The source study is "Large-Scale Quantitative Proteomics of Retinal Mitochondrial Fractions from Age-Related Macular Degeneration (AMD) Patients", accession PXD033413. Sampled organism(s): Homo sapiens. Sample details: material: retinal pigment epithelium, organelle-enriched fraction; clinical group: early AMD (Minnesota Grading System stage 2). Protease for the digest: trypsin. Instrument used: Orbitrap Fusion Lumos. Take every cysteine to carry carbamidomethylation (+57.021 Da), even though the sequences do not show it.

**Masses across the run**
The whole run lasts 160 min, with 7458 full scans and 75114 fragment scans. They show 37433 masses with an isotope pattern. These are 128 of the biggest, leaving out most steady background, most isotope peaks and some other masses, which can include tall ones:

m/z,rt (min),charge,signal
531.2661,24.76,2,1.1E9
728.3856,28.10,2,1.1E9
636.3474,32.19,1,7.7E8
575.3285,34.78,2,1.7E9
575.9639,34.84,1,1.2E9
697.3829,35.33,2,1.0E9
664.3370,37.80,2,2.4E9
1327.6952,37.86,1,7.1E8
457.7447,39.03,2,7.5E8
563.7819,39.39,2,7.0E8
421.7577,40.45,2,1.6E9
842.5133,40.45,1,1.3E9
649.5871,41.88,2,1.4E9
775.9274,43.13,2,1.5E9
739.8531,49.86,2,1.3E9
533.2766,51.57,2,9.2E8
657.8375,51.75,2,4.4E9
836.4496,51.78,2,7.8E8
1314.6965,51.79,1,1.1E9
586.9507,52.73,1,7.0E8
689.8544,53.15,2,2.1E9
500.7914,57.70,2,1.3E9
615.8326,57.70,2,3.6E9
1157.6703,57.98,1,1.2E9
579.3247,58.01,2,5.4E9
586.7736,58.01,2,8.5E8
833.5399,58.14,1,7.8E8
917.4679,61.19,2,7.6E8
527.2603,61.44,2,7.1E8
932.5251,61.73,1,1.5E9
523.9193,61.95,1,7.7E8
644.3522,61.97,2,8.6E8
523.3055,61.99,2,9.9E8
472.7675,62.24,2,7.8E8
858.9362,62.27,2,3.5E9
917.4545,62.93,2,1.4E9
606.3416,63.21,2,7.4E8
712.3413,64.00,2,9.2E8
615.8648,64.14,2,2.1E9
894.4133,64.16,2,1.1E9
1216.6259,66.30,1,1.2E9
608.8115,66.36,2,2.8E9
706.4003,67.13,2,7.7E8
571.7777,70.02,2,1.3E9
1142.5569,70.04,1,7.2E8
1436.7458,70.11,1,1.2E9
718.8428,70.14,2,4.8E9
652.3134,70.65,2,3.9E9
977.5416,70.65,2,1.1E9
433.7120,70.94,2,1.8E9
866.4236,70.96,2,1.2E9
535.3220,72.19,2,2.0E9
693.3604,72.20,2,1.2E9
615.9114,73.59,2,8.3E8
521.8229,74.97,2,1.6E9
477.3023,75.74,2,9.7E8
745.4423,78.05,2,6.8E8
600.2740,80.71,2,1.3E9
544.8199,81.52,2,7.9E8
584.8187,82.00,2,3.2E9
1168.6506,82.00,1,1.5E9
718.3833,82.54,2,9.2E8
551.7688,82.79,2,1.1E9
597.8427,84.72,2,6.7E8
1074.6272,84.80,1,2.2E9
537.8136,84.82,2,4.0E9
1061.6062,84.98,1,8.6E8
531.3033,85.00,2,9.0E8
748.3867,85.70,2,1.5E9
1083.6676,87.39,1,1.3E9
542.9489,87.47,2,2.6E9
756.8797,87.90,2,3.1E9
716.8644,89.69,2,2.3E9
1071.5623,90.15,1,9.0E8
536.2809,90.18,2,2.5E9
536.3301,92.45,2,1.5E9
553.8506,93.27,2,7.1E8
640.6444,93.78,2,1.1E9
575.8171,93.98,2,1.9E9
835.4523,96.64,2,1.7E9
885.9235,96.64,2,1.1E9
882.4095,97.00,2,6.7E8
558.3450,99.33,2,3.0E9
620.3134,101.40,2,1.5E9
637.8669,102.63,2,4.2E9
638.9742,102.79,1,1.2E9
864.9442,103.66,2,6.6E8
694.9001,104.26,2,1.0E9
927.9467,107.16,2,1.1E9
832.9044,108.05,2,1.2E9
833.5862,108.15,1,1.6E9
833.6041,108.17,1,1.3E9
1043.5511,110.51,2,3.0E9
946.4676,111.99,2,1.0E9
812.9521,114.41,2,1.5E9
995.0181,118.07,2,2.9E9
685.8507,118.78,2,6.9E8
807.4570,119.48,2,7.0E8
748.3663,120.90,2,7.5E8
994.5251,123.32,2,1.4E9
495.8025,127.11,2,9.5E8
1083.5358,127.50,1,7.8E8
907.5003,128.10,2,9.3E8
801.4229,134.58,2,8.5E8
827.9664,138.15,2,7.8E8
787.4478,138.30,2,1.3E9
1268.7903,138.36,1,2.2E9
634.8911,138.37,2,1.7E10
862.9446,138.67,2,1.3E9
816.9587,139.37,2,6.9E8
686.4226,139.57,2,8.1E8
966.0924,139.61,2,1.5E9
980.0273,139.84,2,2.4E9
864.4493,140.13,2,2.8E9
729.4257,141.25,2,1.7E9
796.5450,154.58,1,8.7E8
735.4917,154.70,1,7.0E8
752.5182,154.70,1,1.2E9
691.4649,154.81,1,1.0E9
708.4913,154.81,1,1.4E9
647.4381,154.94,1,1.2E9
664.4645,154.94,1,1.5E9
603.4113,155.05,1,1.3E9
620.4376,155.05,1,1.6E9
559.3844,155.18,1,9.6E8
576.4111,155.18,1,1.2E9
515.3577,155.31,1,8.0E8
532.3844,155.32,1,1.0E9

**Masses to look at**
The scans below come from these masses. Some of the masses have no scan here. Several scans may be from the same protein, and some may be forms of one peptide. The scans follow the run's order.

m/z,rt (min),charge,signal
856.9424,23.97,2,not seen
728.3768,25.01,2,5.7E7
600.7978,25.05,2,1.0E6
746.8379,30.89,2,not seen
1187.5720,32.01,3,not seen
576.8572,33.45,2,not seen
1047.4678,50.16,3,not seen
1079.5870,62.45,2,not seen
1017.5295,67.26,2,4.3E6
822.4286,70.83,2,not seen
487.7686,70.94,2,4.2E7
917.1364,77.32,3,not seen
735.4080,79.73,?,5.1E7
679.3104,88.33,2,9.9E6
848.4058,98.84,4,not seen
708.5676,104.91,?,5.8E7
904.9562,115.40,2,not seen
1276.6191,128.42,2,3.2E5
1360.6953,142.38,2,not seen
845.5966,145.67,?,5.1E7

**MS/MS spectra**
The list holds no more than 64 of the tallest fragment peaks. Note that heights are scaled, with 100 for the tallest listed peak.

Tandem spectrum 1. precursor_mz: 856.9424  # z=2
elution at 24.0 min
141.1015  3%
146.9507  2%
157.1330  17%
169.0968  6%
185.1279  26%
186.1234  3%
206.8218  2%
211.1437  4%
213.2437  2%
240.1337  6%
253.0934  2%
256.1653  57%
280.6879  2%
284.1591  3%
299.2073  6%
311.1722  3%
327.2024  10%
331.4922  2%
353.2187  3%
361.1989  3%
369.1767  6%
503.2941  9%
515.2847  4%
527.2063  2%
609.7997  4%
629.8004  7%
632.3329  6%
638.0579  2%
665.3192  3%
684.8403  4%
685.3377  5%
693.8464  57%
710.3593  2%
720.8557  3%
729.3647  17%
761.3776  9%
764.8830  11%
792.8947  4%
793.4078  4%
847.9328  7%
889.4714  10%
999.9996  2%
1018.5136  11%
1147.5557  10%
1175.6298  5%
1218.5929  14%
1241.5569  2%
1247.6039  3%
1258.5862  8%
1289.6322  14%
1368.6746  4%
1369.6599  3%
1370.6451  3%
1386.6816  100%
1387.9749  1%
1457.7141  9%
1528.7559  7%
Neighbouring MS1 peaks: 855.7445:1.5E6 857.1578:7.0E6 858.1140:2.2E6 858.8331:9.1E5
Assignment: ALAAPAAEEKEEAREK - 99%
From: Large neutral amino acids transporter small subunit 1 (SLC7A5, Q01650)
Fragment annotation:
141.1015  3% "internal-AP-CO"
146.9507  2% "?"
157.1330  17% "a2"
169.0968  6% "internal-AP"
185.1279  26% "b2"
186.1234  3% "?"
206.8218  2% "?"
211.1437  4% "?"
213.2437  2% "?"
240.1337  6% "internal-AAP"
253.0934  2% "?"
256.1653  57% "b3"
280.6879  2% "?"
284.1591  3% "?"
299.2073  6% "a4"
311.1722  3% "internal-AAPA"
327.2024  10% "b4"
331.4922  2% "?"
353.2187  3% "internal-LAAP"
361.1989  3% "?"
369.1767  6% "internal-PAAE"
503.2941  9% "y4"
515.2847  4% "?"
527.2063  2% "?"
609.7997  4% "y10++"
629.8004  7% "?"
632.3329  6% "y5"
638.0579  2% "?"
665.3192  3% "?"
684.8403  4% "y12-H2O++"
685.3377  5% "y12-NH3++"
693.8464  57% "y12++"
710.3593  2% "b14-H2O++"
720.8557  3% "y13-NH3++"
729.3647  17% "y13++"
761.3776  9% "y6"
764.8830  11% "y14++"
792.8947  4% "?"
793.4078  4% "?"
847.9328  7% "p-H2O++"
889.4714  10% "y7"
999.9996  2% "?"
1018.5136  11% "y8"
1147.5557  10% "y9"
1175.6298  5% "?"
1218.5929  14% "y10"
1241.5569  2% "?"
1247.6039  3% "?"
1258.5862  8% "?"
1289.6322  14% "y11"
1368.6746  4% "y12-H2O"
1369.6599  3% "y12-NH3"
1370.6451  3% "?"
1386.6816  100% "y12"
1387.9749  1% "?"
1457.7141  9% "y13"
1528.7559  7% "y14"

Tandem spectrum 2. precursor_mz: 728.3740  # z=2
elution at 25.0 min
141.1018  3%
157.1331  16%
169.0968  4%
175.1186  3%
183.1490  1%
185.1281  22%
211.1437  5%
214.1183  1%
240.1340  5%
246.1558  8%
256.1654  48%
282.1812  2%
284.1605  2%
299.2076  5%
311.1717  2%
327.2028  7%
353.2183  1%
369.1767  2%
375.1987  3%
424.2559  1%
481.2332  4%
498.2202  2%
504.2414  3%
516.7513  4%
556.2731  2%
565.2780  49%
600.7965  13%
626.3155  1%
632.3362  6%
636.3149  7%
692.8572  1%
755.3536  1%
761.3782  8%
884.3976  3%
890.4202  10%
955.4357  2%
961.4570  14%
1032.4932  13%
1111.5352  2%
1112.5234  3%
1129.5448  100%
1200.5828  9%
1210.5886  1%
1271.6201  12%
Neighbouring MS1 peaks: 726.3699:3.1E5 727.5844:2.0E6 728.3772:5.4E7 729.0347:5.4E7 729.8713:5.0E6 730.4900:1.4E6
Against scan 1, this peptide measures about 257.14 Da lighter. Recurring here: that scan's b2, b3 and b4. Moved by the same mass: scan 1's y4 to 246.16 (y2 here), y5 to 375.20 (y3 here), y6 to 504.24 (y4 here), y7 to 632.34 (y5 here), y8 to 761.38 (y6 here).
Assignment: ALAAPAAEEKEEAR - 99%
From: Large neutral amino acids transporter small subunit 1 (SLC7A5, Q01650)
Fragment annotation:
141.1018  3% "internal-AP-CO"
157.1331  16% "a2"
169.0968  4% "internal-AP"
175.1186  3% "y1"
183.1490  1% "?"
185.1281  22% "b2"
211.1437  5% "?"
214.1183  1% "?"
240.1340  5% "internal-AAP"
246.1558  8% "y2"
256.1654  48% "b3"
282.1812  2% "?"
284.1605  2% "?"
299.2076  5% "a4"
311.1717  2% "internal-AAPA"
327.2028  7% "b4"
353.2183  1% "internal-LAAP"
369.1767  2% "internal-PAAE"
375.1987  3% "y3"
424.2559  1% "b5"
481.2332  4% "y8++"
498.2202  2% "internal-PAAEE"
504.2414  3% "y4"
516.7513  4% "y9++"
556.2731  2% "y10-H2O++"
565.2780  49% "y10++"
600.7965  13% "y11++"
626.3155  1% "internal-PAAEEK"
632.3362  6% "y5"
636.3149  7% "y12++"
692.8572  1% "y13++"
755.3536  1% "?"
761.3782  8% "y6"
884.3976  3% "?"
890.4202  10% "y7"
955.4357  2% "?"
961.4570  14% "y8"
1032.4932  13% "y9"
1111.5352  2% "y10-H2O"
1112.5234  3% "y10-NH3"
1129.5448  100% "y10"
1200.5828  9% "y11"
1210.5886  1% "b12"
1271.6201  12% "y12"

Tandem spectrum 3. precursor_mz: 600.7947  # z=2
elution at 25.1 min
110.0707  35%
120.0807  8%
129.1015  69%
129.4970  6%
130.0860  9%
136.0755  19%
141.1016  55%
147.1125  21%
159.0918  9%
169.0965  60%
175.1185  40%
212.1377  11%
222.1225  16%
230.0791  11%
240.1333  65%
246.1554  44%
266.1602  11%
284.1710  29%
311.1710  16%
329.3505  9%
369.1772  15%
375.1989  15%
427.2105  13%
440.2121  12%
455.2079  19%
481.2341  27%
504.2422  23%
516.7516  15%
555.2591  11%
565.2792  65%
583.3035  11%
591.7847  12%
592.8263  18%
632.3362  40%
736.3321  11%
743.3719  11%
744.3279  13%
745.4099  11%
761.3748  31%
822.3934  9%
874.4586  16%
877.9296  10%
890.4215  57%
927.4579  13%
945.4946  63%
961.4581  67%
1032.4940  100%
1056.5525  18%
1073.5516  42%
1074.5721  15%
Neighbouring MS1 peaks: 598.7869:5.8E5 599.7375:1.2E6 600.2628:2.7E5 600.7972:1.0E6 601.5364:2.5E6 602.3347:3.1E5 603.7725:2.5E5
Relative to scan 2, this peptide measures about 255.16 Da lighter. Shared peaks include that scan's y5, y6, y7, y8, y8++, y9, y9++ and y10++. Moved by the same mass: scan 2's b5 to 169.10 (b2 here).
Assignment: APAAEEKEEAR - 99%
From: Large neutral amino acids transporter small subunit 1 (SLC7A5, Q01650)
Fragment annotation:
110.0707  35% "?"
120.0807  8% "?"
129.1015  69% "?"
129.4970  6% "?"
130.0860  9% "?"
136.0755  19% "?"
141.1016  55% "a2"
147.1125  21% "?"
159.0918  9% "?"
169.0965  60% "b2"
175.1185  40% "y1"
212.1377  11% "a3"
222.1225  16% "b3-H2O"
230.0791  11% "?"
240.1333  65% "b3"
246.1554  44% "y2"
266.1602  11% "?"
284.1710  29% "?"
311.1710  16% "b4"
329.3505  9% "?"
369.1772  15% "internal-PAAE"
375.1989  15% "y3"
427.2105  13% "?"
440.2121  12% "b5"
455.2079  19% "?"
481.2341  27% "y8++"
504.2422  23% "y4"
516.7516  15% "y9++"
555.2591  11% "?"
565.2792  65% "y10++"
583.3035  11% "?"
591.7847  12% "p-H2O++"
592.8263  18% "?"
632.3362  40% "y5"
736.3321  11% "?"
743.3719  11% "y6-H2O"
744.3279  13% "?"
745.4099  11% "?"
761.3748  31% "y6"
822.3934  9% "?"
874.4586  16% "?"
877.9296  10% "?"
890.4215  57% "y7"
927.4579  13% "?"
945.4946  63% "?"
961.4581  67% "y8"
1032.4940  100% "y9"
1056.5525  18% "?"
1073.5516  42% "?"
1074.5721  15% "?"

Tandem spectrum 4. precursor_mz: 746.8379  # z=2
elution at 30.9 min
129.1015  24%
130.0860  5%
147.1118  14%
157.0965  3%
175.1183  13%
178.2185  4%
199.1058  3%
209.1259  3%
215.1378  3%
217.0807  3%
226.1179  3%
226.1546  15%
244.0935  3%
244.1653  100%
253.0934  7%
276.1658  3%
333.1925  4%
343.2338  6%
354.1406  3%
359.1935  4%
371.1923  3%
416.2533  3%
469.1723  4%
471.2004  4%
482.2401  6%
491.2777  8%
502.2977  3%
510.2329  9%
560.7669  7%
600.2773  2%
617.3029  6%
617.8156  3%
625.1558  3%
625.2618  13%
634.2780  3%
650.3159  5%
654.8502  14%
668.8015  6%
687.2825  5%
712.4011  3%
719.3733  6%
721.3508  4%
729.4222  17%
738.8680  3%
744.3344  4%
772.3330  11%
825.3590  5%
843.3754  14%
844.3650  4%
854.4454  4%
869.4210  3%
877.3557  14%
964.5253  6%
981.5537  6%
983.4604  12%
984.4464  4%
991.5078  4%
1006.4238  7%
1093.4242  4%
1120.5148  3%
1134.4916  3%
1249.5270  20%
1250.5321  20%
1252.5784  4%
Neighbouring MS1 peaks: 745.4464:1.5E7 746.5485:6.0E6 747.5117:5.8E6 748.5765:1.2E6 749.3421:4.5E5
Assignment: GVSEHDFAYQDPK - 99%
From: Plexin-B1 (PLXNB1, O43157)
Fragment annotation:
129.1015  24% "a2"
130.0860  5% "y1-NH3"
147.1118  14% "y1"
157.0965  3% "b2"
175.1183  13% "?"
178.2185  4% "?"
199.1058  3% "?"
209.1259  3% "?"
215.1378  3% "?"
217.0807  3% "?"
226.1179  3% "b3-H2O"
226.1546  15% "y2-H2O"
244.0935  3% "internal-QD"
244.1653  100% "y2"
253.0934  7% "internal-HD"
276.1658  3% "?"
333.1925  4% "?"
343.2338  6% "?"
354.1406  3% "internal-SEH"
359.1935  4% "y3"
371.1923  3% "?"
416.2533  3% "?"
469.1723  4% "internal-SEHD"
471.2004  4% "internal-HDFA"
482.2401  6% "a5"
491.2777  8% "?"
502.2977  3% "?"
510.2329  9% "b5"
560.7669  7% "y9++"
600.2773  2% "?"
617.3029  6% "?"
617.8156  3% "?"
625.1558  3% "?"
625.2618  13% "b6"
634.2780  3% "?"
650.3159  5% "y5"
654.8502  14% "?"
668.8015  6% "y11++"
687.2825  5% "?"
712.4011  3% "?"
719.3733  6% "?"
721.3508  4% "y6"
729.4222  17% "?"
738.8680  3% "?"
744.3344  4% "a7"
772.3330  11% "b7"
825.3590  5% "b8-H2O"
843.3754  14% "b8"
844.3650  4% "?"
854.4454  4% "?"
869.4210  3% "?"
877.3557  14% "?"
964.5253  6% "?"
981.5537  6% "?"
983.4604  12% "y8"
984.4464  4% "?"
991.5078  4% "?"
1006.4238  7% "b9"
1093.4242  4% "?"
1120.5148  3% "y9"
1134.4916  3% "b10"
1249.5270  20% "b11"
1250.5321  20% "b11 13C"
1252.5784  4% "?"

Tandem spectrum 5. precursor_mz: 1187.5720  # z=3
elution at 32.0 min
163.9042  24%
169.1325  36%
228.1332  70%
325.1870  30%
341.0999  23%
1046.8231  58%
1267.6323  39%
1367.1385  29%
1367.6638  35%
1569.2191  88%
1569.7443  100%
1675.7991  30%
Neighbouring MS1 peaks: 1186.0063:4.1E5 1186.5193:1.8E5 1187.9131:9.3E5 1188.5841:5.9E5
Assignment: LNPVPGSYPTQSCHPHLSPSHPVSQTQHASGQK - 60%
From: Rhomboid domain-containing protein 2 (RHBDD2, Q6NTF9), if the peptide is right
Fragment annotation:
163.9042  24% "?"
169.1325  36% "?"
228.1332  70% "b2"
325.1870  30% "b3"
341.0999  23% "?"
1046.8231  58% "?"
1267.6323  39% "y12"
1367.1385  29% "y25++"
1367.6638  35% "?"
1569.2191  88% "y29++"
1569.7443  100% "?"
1675.7991  30% "y16"

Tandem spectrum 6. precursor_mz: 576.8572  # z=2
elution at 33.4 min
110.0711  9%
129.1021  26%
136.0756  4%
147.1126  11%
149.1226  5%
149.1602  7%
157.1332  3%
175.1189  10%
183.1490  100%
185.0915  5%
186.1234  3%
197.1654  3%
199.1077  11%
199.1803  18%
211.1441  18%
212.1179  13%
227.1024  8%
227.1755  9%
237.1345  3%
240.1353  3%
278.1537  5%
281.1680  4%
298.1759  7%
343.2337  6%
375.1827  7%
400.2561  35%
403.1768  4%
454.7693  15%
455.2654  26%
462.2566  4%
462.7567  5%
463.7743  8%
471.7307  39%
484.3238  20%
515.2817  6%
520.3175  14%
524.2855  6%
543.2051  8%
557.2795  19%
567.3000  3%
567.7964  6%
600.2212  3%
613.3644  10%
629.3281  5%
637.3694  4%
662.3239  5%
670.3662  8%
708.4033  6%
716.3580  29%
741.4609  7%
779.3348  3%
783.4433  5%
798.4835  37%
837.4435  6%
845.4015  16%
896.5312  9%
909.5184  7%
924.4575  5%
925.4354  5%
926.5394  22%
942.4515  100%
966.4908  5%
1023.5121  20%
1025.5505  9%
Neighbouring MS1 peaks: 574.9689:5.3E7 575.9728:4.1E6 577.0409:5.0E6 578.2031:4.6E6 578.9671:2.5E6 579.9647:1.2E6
Assignment: LLQGKEPVIR - 99%
From: Lipase maturation factor 2 (LMF2, Q9BU23)
Fragment annotation:
110.0711  9% "?"
129.1021  26% "?"
136.0756  4% "?"
147.1126  11% "?"
149.1226  5% "?"
149.1602  7% "?"
157.1332  3% "?"
175.1189  10% "y1"
183.1490  100% "?"
185.0915  5% "?"
186.1234  3% "?"
197.1654  3% "?"
199.1077  11% "?"
199.1803  18% "a2"
211.1441  18% "?"
212.1179  13% "?"
227.1024  8% "?"
227.1755  9% "b2"
237.1345  3% "?"
240.1353  3% "?"
278.1537  5% "?"
281.1680  4% "?"
298.1759  7% "?"
343.2337  6% "?"
375.1827  7% "?"
400.2561  35% "?"
403.1768  4% "?"
454.7693  15% "y8-H2O++"
455.2654  26% "y8-NH3++"
462.2566  4% "?"
462.7567  5% "?"
463.7743  8% "y8++"
471.7307  39% "?"
484.3238  20% "y4"
515.2817  6% "?"
520.3175  14% "y9++"
524.2855  6% "?"
543.2051  8% "?"
557.2795  19% "?"
567.3000  3% "?"
567.7964  6% "?"
600.2212  3% "?"
613.3644  10% "y5"
629.3281  5% "?"
637.3694  4% "?"
662.3239  5% "?"
670.3662  8% "?"
708.4033  6% "?"
716.3580  29% "?"
741.4609  7% "y6"
779.3348  3% "?"
783.4433  5% "?"
798.4835  37% "y7"
837.4435  6% "?"
845.4015  16% "?"
896.5312  9% "?"
909.5184  7% "y8-NH3"
924.4575  5% "?"
925.4354  5% "?"
926.5394  22% "y8"
942.4515  100% "?"
966.4908  5% "?"
1023.5121  20% "?"
1025.5505  9% "?"
Likely also present: KGEEALFTTR (2+), giving b2 186.12, y4 524.29, y5 637.37, y6 708.40, y7 837.44, y8 966.49, y9 1023.51

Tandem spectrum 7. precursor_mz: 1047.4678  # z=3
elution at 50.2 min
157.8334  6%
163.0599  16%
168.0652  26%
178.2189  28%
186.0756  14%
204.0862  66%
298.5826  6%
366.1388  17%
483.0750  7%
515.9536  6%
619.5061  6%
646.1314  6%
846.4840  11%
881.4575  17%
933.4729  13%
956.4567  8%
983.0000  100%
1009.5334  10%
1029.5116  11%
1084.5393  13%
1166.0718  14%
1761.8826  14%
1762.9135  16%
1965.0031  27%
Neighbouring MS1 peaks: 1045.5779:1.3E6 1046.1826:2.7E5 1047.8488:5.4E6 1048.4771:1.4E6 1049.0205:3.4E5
Assignment: VPLQSAHLYYN(+1378.48)VTEK - 90%
From: Prolyl 3-hydroxylase 1 (P3H1, Q32P28)
Fragment annotation:
157.8334  6% "?"
163.0599  16% "?"
168.0652  26% "ox HexNAc-2H2O"
178.2189  28% "?"
186.0756  14% "ox HexNAc-H2O"
204.0862  66% "ox HexNAc"
298.5826  6% "?"
366.1388  17% "ox HexHexNAc"
483.0750  7% "?"
515.9536  6% "?"
619.5061  6% "?"
646.1314  6% "?"
846.4840  11% "b8"
881.4575  17% "Y0++"
933.4729  13% "?"
956.4567  8% "?"
983.0000  100% "Y1++"
1009.5334  10% "b9"
1029.5116  11% "y8"
1084.5393  13% "Y2++"
1166.0718  14% "?"
1761.8826  14% "Y0"
1762.9135  16% "?"
1965.0031  27% "Y1"

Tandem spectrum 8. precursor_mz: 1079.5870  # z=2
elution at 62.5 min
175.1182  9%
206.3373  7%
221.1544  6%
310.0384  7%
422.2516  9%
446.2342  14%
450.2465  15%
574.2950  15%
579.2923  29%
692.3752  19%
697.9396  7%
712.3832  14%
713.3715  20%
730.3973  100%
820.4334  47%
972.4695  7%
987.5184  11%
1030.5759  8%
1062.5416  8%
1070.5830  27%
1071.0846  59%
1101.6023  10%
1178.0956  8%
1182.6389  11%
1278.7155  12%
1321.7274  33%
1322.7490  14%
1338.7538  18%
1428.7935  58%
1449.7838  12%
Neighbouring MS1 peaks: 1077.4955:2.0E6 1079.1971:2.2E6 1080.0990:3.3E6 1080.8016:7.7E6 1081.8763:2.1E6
Assignment: LAAGHELQPLAIVDQRPSSR - 99%
From: Gap junction alpha-1 protein (GJA1, P17302)
Fragment annotation:
175.1182  9% "y1"
206.3373  7% "?"
221.1544  6% "?"
310.0384  7% "?"
422.2516  9% "a5"
446.2342  14% "y4"
450.2465  15% "b5"
574.2950  15% "?"
579.2923  29% "b6"
692.3752  19% "b7"
697.9396  7% "?"
712.3832  14% "y6-H2O"
713.3715  20% "y6-NH3"
730.3973  100% "y6"
820.4334  47% "b8"
972.4695  7% "?"
987.5184  11% "y18++"
1030.5759  8% "b10"
1062.5416  8% "?"
1070.5830  27% "p-H2O++"
1071.0846  59% "p-NH3++"
1101.6023  10% "b11"
1178.0956  8% "?"
1182.6389  11% "?"
1278.7155  12% "?"
1321.7274  33% "y12-NH3"
1322.7490  14% "?"
1338.7538  18% "y12"
1428.7935  58% "b14"
1449.7838  12% "y13-NH3"

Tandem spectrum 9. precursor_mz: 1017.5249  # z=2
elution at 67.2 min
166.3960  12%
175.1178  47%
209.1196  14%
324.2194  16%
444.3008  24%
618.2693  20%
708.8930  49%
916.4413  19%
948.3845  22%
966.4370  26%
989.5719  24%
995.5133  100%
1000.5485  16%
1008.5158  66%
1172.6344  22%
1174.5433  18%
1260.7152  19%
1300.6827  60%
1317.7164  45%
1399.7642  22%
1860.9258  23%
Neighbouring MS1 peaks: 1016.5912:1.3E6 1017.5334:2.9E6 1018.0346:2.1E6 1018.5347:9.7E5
Assignment: TTQSAEVGAAETTLTELRR - 90%
From: Keratin, type I cytoskeletal 18 (KRT18, P05783) (or a close relative)
Fragment annotation:
166.3960  12% "?"
175.1178  47% "y1"
209.1196  14% "?"
324.2194  16% "?"
444.3008  24% "y3"
618.2693  20% "b6"
708.8930  49% "y13++"
916.4413  19% "b10"
948.3845  22% "?"
966.4370  26% "?"
989.5719  24% "y8"
995.5133  100% "?"
1000.5485  16% "?"
1008.5158  66% "p-H2O++"
1172.6344  22% "y10-NH3"
1174.5433  18% "?"
1260.7152  19% "y11"
1300.6827  60% "y12-NH3"
1317.7164  45% "y12"
1399.7642  22% "y13-NH3"
1860.9258  23% "?"

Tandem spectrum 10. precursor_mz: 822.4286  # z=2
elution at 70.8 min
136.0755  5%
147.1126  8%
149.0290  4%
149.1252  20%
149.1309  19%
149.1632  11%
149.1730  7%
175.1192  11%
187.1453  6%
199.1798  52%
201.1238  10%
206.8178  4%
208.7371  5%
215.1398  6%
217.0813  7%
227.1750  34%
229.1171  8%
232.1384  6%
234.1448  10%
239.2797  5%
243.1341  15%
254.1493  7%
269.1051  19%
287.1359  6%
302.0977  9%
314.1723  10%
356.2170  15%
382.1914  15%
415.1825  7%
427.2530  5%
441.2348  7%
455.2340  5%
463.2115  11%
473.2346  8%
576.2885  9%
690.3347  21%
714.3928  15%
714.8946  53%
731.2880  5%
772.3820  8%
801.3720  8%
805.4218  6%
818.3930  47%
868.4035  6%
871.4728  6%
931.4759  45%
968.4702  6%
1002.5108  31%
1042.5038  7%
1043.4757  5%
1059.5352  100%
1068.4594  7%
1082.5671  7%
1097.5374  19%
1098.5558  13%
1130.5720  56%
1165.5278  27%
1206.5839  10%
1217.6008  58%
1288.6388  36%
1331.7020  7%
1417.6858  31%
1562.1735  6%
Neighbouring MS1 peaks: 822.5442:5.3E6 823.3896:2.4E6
Assignment: ILEASAGAIQNLCAGR - 99%
From: Catenin delta-1 (CTNND1, O60716)
Fragment annotation:
136.0755  5% "?"
147.1126  8% "?"
149.0290  4% "?"
149.1252  20% "?"
149.1309  19% "?"
149.1632  11% "?"
149.1730  7% "?"
175.1192  11% "y1"
187.1453  6% "?"
199.1798  52% "a2"
201.1238  10% "?"
206.8178  4% "?"
208.7371  5% "?"
215.1398  6% "internal-LE-CO"
217.0813  7% "?"
227.1750  34% "b2"
229.1171  8% "?"
232.1384  6% "y2"
234.1448  10% "?"
239.2797  5% "?"
243.1341  15% "internal-LE"
254.1493  7% "?"
269.1051  19% "?"
287.1359  6% "internal-ASAG"
302.0977  9% "?"
314.1723  10% "internal-LEA"
356.2170  15% "b3"
382.1914  15% "?"
415.1825  7% "?"
427.2530  5% "b4"
441.2348  7% "?"
455.2340  5% "?"
463.2115  11% "y4"
473.2346  8% "?"
576.2885  9% "y5"
690.3347  21% "y6"
714.3928  15% "?"
714.8946  53% "?"
731.2880  5% "?"
772.3820  8% "?"
801.3720  8% "y7-NH3"
805.4218  6% "?"
818.3930  47% "y7"
868.4035  6% "?"
871.4728  6% "?"
931.4759  45% "y8"
968.4702  6% "?"
1002.5108  31% "y9"
1042.5038  7% "y10-NH3"
1043.4757  5% "?"
1059.5352  100% "y10"
1068.4594  7% "?"
1082.5671  7% "?"
1097.5374  19% "?"
1098.5558  13% "?"
1130.5720  56% "y11"
1165.5278  27% "?"
1206.5839  10% "?"
1217.6008  58% "y12"
1288.6388  36% "y13"
1331.7020  7% "?"
1417.6858  31% "y14"
1562.1735  6% "?"

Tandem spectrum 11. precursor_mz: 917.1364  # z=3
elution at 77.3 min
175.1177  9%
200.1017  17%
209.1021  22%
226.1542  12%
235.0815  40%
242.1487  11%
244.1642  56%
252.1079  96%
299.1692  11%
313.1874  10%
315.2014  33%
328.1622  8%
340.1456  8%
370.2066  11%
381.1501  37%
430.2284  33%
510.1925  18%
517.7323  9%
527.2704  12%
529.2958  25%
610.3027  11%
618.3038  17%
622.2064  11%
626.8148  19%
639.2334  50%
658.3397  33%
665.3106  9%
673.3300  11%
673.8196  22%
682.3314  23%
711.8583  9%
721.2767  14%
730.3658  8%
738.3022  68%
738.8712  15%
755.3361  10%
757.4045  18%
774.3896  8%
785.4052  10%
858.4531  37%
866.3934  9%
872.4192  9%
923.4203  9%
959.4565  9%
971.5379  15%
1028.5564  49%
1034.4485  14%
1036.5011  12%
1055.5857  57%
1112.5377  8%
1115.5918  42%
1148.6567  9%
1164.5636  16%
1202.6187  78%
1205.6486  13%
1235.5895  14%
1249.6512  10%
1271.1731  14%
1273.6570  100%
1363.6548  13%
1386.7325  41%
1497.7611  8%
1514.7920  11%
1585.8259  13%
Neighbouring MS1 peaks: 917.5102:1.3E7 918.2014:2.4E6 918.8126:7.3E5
Assignment: NHEEEVKGLQAQIASSGLTVEVDAPK - 99%
From: Keratin, type I cytoskeletal 18 (KRT18, P05783) (or a close relative)
Fragment annotation:
175.1177  9% "?"
200.1017  17% "internal-QA"
209.1021  22% "?"
226.1542  12% "y2-H2O"
235.0815  40% "b2-NH3"
242.1487  11% "internal-LQ"
244.1642  56% "y2"
252.1079  96% "b2"
299.1692  11% "internal-GLQ"
313.1874  10% "internal-LQA"
315.2014  33% "y3"
328.1622  8% "internal-QAQ"
340.1456  8% "?"
370.2066  11% "internal-GLQA"
381.1501  37% "b3"
430.2284  33% "y4"
510.1925  18% "b4"
517.7323  9% "?"
527.2704  12% "?"
529.2958  25% "y5"
610.3027  11% "?"
618.3038  17% "b11++"
622.2064  11% "b5-NH3"
626.8148  19% "?"
639.2334  50% "b5"
658.3397  33% "y6"
665.3106  9% "?"
673.3300  11% "b12-H2O++"
673.8196  22% "b12-NH3++"
682.3314  23% "b12++"
711.8583  9% "?"
721.2767  14% "b6-NH3"
730.3658  8% "b13-NH3++"
738.3022  68% "b6"
738.8712  15% "b13++"
755.3361  10% "?"
757.4045  18% "y7"
774.3896  8% "b14++"
785.4052  10% "?"
858.4531  37% "y8"
866.3934  9% "b7"
872.4192  9% "?"
923.4203  9% "b8"
959.4565  9% "?"
971.5379  15% "y9"
1028.5564  49% "y10"
1034.4485  14% "?"
1036.5011  12% "b9"
1055.5857  57% "?"
1112.5377  8% "?"
1115.5918  42% "y11"
1148.6567  9% "?"
1164.5636  16% "b10"
1202.6187  78% "y12"
1205.6486  13% "?"
1235.5895  14% "b11"
1249.6512  10% "y24++"
1271.1731  14% "?"
1273.6570  100% "y13"
1363.6548  13% "b12"
1386.7325  41% "y14"
1497.7611  8% "y15-NH3"
1514.7920  11% "y15"
1585.8259  13% "y16"

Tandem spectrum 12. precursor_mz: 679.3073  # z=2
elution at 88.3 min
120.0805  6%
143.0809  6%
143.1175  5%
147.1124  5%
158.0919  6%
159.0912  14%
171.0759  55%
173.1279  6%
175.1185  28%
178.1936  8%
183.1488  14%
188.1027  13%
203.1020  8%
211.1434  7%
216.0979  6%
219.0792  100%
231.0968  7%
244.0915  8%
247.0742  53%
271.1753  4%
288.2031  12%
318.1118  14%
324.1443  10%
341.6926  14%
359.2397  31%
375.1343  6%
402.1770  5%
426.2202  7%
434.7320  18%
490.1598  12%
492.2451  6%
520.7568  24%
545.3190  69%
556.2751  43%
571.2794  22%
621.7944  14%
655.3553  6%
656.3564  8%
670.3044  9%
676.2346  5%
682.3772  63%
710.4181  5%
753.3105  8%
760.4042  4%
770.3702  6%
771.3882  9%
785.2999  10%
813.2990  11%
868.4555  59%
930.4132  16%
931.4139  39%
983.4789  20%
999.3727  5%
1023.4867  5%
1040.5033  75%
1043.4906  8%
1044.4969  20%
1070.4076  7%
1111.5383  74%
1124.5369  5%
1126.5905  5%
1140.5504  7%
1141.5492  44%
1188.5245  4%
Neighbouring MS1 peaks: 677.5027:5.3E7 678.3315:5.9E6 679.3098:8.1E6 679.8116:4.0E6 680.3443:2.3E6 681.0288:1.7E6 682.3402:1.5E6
Assignment: DMAGDWHWALR - 99%
From: Protein spinster homolog 1 (SPNS1, Q9H2V7)
Fragment annotation:
120.0805  6% "?"
143.0809  6% "?"
143.1175  5% "?"
147.1124  5% "?"
158.0919  6% "y1-NH3"
159.0912  14% "imm(W)"
171.0759  55% "?"
173.1279  6% "?"
175.1185  28% "y1"
178.1936  8% "?"
183.1488  14% "?"
188.1027  13% "?"
203.1020  8% "?"
211.1434  7% "?"
216.0979  6% "?"
219.0792  100% "a2"
231.0968  7% "?"
244.0915  8% "internal-AGD"
247.0742  53% "b2"
271.1753  4% "y2-NH3"
288.2031  12% "y2"
318.1118  14% "b3"
324.1443  10% "internal-WH"
341.6926  14% "y5++"
359.2397  31% "y3"
375.1343  6% "b4"
402.1770  5% "?"
426.2202  7% "y6-NH3++"
434.7320  18% "y6++"
490.1598  12% "b5"
492.2451  6% "y7++"
520.7568  24% "y8++"
545.3190  69% "y4"
556.2751  43% "y9++"
571.2794  22% "?"
621.7944  14% "y10++"
655.3553  6% "?"
656.3564  8% "?"
670.3044  9% "p-H2O++"
676.2346  5% "b6"
682.3772  63% "y5"
710.4181  5% "?"
753.3105  8% "?"
760.4042  4% "?"
770.3702  6% "?"
771.3882  9% "?"
785.2999  10% "a7"
813.2990  11% "b7"
868.4555  59% "y6"
930.4132  16% "?"
931.4139  39% "?"
983.4789  20% "y7"
999.3727  5% "b8"
1023.4867  5% "y8-NH3"
1040.5033  75% "y8"
1043.4906  8% "?"
1044.4969  20% "?"
1070.4076  7% "b9"
1111.5383  74% "y9"
1124.5369  5% "?"
1126.5905  5% "?"
1140.5504  7% "?"
1141.5492  44% "?"
1188.5245  4% "?"
Likely also present: NTPLCDSFVFR (2+), giving b2 216.10, y5 655.36, y7 930.41, y8 1043.49, y9 1140.55

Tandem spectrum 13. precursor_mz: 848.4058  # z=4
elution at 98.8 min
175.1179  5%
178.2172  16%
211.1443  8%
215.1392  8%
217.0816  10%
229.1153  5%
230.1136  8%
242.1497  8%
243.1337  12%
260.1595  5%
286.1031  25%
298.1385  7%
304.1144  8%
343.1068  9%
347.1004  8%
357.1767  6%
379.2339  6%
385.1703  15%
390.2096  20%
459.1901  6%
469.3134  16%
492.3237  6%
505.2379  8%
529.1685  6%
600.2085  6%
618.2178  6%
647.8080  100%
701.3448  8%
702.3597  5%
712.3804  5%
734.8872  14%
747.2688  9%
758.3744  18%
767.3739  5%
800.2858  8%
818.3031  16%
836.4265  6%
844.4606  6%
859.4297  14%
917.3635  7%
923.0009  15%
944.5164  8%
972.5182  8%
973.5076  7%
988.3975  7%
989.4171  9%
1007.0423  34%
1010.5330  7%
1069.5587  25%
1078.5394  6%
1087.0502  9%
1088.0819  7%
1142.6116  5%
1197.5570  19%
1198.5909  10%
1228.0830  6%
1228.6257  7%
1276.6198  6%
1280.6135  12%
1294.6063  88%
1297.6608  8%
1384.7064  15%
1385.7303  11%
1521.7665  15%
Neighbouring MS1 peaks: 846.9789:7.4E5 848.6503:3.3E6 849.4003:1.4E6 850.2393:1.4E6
Assignment: EACGEAEAVATQCPAPLIHSVEPLTGPVDGGTR isolated at M+1 - 99%
From: Plexin-B1 (PLXNB1, O43157)
Fragment annotation:
175.1179  5% "y1"
178.2172  16% "?"
211.1443  8% "?"
215.1392  8% "?"
217.0816  10% "?"
229.1153  5% "?"
230.1136  8% "?"
242.1497  8% "internal-AVA"
243.1337  12% "?"
260.1595  5% "?"
286.1031  25% "?"
298.1385  7% "?"
304.1144  8% "?"
343.1068  9% "b3-H2O"
347.1004  8% "internal-CGE"
357.1767  6% "?"
379.2339  6% "internal-PAPL"
385.1703  15% "?"
390.2096  20% "y4"
459.1901  6% "?"
469.3134  16% "?"
492.3237  6% "?"
505.2379  8% "y5"
529.1685  6% "b5-H2O"
600.2085  6% "b6-H2O"
618.2178  6% "b6"
647.8080  100% "?"
701.3448  8% "y7"
702.3597  5% "?"
712.3804  5% "?"
734.8872  14% "?"
747.2688  9% "b7"
758.3744  18% "y8"
767.3739  5% "?"
800.2858  8% "b8-H2O"
818.3031  16% "b8"
836.4265  6% "?"
844.4606  6% "?"
859.4297  14% "y9"
917.3635  7% "b9"
923.0009  15% "y18++"
944.5164  8% "?"
972.5182  8% "y10"
973.5076  7% "?"
988.3975  7% "b10"
989.4171  9% "?"
1007.0423  34% "y20++"
1010.5330  7% "?"
1069.5587  25% "y11"
1078.5394  6% "y21-NH3++"
1087.0502  9% "y21++"
1088.0819  7% "?"
1142.6116  5% "?"
1197.5570  19% "?"
1198.5909  10% "y12"
1228.0830  6% "?"
1228.6257  7% "y24-NH3++"
1276.6198  6% "?"
1280.6135  12% "?"
1294.6063  88% "?"
1297.6608  8% "y13"
1384.7064  15% "y14"
1385.7303  11% "?"
1521.7665  15% "y15"

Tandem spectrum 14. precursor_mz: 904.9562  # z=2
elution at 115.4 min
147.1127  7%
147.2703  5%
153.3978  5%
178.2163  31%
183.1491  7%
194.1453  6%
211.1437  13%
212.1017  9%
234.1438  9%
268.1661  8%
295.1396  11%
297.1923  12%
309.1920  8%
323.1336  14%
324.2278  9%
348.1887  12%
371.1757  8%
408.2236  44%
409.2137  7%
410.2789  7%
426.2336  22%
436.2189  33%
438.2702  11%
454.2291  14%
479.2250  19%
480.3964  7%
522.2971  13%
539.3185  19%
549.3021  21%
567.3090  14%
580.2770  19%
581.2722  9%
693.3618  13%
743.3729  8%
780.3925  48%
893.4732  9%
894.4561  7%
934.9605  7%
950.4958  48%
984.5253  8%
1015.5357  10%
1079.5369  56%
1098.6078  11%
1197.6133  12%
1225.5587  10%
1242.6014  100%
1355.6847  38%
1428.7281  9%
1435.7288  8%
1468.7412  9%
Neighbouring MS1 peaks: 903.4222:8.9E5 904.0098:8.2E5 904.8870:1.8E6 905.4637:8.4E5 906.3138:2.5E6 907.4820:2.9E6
Assignment: EGGPLLYEGISLTMNSK - 99%
From: Prolyl 3-hydroxylase 1 (P3H1, Q32P28)
Fragment annotation:
147.1127  7% "y1"
147.2703  5% "?"
153.3978  5% "?"
178.2163  31% "?"
183.1491  7% "internal-PL-CO"
194.1453  6% "?"
211.1437  13% "internal-PL"
212.1017  9% "internal-GGP"
234.1438  9% "y2"
268.1661  8% "internal-GPL"
295.1396  11% "?"
297.1923  12% "?"
309.1920  8% "?"
323.1336  14% "b4-H2O"
324.2278  9% "internal-PLL"
348.1887  12% "y3"
371.1757  8% "?"
408.2236  44% "?"
409.2137  7% "?"
410.2789  7% "?"
426.2336  22% "a5"
436.2189  33% "b5-H2O"
438.2702  11% "?"
454.2291  14% "b5"
479.2250  19% "y4"
480.3964  7% "?"
522.2971  13% "?"
539.3185  19% "a6"
549.3021  21% "b6-H2O"
567.3090  14% "b6"
580.2770  19% "y5"
581.2722  9% "?"
693.3618  13% "y6"
743.3729  8% "?"
780.3925  48% "y7"
893.4732  9% "y8"
894.4561  7% "?"
934.9605  7% "?"
950.4958  48% "y9"
984.5253  8% "?"
1015.5357  10% "?"
1079.5369  56% "y10"
1098.6078  11% "?"
1197.6133  12% "?"
1225.5587  10% "?"
1242.6014  100% "y11"
1355.6847  38% "y12"
1428.7281  9% "?"
1435.7288  8% "?"
1468.7412  9% "?"

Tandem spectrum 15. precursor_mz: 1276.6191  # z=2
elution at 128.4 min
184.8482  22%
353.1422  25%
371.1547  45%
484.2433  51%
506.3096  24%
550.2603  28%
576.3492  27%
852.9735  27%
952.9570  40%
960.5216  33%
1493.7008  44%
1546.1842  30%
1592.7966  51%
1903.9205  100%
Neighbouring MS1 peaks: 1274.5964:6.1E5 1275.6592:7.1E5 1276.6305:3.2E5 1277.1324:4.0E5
Assignment: DVSSLFPDVVNCMQTDNLELKK - 60%
From: AP-2 complex subunit beta (AP2B1, P63010), if the peptide is right
Fragment annotation:
184.8482  22% "?"
353.1422  25% "?"
371.1547  45% "b4-H2O"
484.2433  51% "b5-H2O"
506.3096  24% "?"
550.2603  28% "?"
576.3492  27% "?"
852.9735  27% "?"
952.9570  40% "?"
960.5216  33% "y8"
1493.7008  44% "y12"
1546.1842  30% "?"
1592.7966  51% "y13"
1903.9205  100% "y16"

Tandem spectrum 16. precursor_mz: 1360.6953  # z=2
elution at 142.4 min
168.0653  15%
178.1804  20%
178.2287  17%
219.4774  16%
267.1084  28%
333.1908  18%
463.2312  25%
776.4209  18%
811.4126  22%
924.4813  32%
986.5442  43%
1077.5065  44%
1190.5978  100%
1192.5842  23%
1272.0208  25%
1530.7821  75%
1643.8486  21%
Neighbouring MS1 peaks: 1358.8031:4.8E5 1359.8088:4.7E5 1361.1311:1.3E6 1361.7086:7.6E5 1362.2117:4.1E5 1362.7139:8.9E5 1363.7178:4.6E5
Assignment: HEPVGVCGQIIPWNFPLLMQAWK - 90%
From: Aldehyde dehydrogenase, mitochondrial (ALDH2, P05091)
Fragment annotation:
168.0653  15% "?"
178.1804  20% "?"
178.2287  17% "?"
219.4774  16% "?"
267.1084  28% "b2"
333.1908  18% "y2"
463.2312  25% "b4"
776.4209  18% "y6"
811.4126  22% "?"
924.4813  32% "?"
986.5442  43% "y8"
1077.5065  44% "b10"
1190.5978  100% "b11"
1192.5842  23% "?"
1272.0208  25% "?"
1530.7821  75% "y12"
1643.8486  21% "y13"

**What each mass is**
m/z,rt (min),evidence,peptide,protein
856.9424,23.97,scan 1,ALAAPAAEEKEEAREK,SLC7A5
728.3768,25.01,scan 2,ALAAPAAEEKEEAR,SLC7A5
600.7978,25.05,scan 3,APAAEEKEEAR,SLC7A5
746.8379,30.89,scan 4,GVSEHDFAYQDPK,PLXNB1
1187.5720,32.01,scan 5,LNPVPGSYPTQSCHPHLSPSHPVSQTQHASGQK (uncertain),"RHBDD2, if the peptide is right"
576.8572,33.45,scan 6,LLQGKEPVIR,LMF2
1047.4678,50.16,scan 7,VPLQSAHLYYN(+1378.48)VTEK,P3H1
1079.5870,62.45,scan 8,LAAGHELQPLAIVDQRPSSR,GJA1
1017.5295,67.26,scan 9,TTQSAEVGAAETTLTELRR,KRT18 (or a close relative)
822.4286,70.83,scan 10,ILEASAGAIQNLCAGR,CTNND1
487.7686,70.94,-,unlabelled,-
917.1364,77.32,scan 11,NHEEEVKGLQAQIASSGLTVEVDAPK,KRT18 (or a close relative)
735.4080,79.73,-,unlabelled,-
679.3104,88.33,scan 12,DMAGDWHWALR,SPNS1
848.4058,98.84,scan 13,EACGEAEAVATQCPAPLIHSVEPLTGPVDGGTR isolated at M+1,PLXNB1
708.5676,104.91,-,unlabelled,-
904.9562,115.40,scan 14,EGGPLLYEGISLTMNSK,P3H1
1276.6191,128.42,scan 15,DVSSLFPDVVNCMQTDNLELKK (uncertain),"AP2B1, if the peptide is right"
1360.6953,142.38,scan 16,HEPVGVCGQIIPWNFPLLMQAWK,ALDH2
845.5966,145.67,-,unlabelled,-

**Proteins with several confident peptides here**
- Scans 1, 2 and 3: 3 peptides of Large neutral amino acids transporter small subunit 1 (SLC7A5, Q01650). These scans cover residues 10-25 of its 507 residues.
- Scans 4 and 13: 2 peptides of Plexin-B1 (PLXNB1, O43157). These scans cover residues 1055-1087 and 1151-1163 of its 2135 residues.
- Scans 7 and 14: 2 peptides of Prolyl 3-hydroxylase 1 (P3H1, Q32P28). These scans cover residues 448-464 and 530-544 of its 736 residues.
- Scans 9 and 11: 2 peptides of Keratin, type I cytoskeletal 18 (KRT18, P05783). These scans cover residues 216-241 and 283-301 of its 430 residues.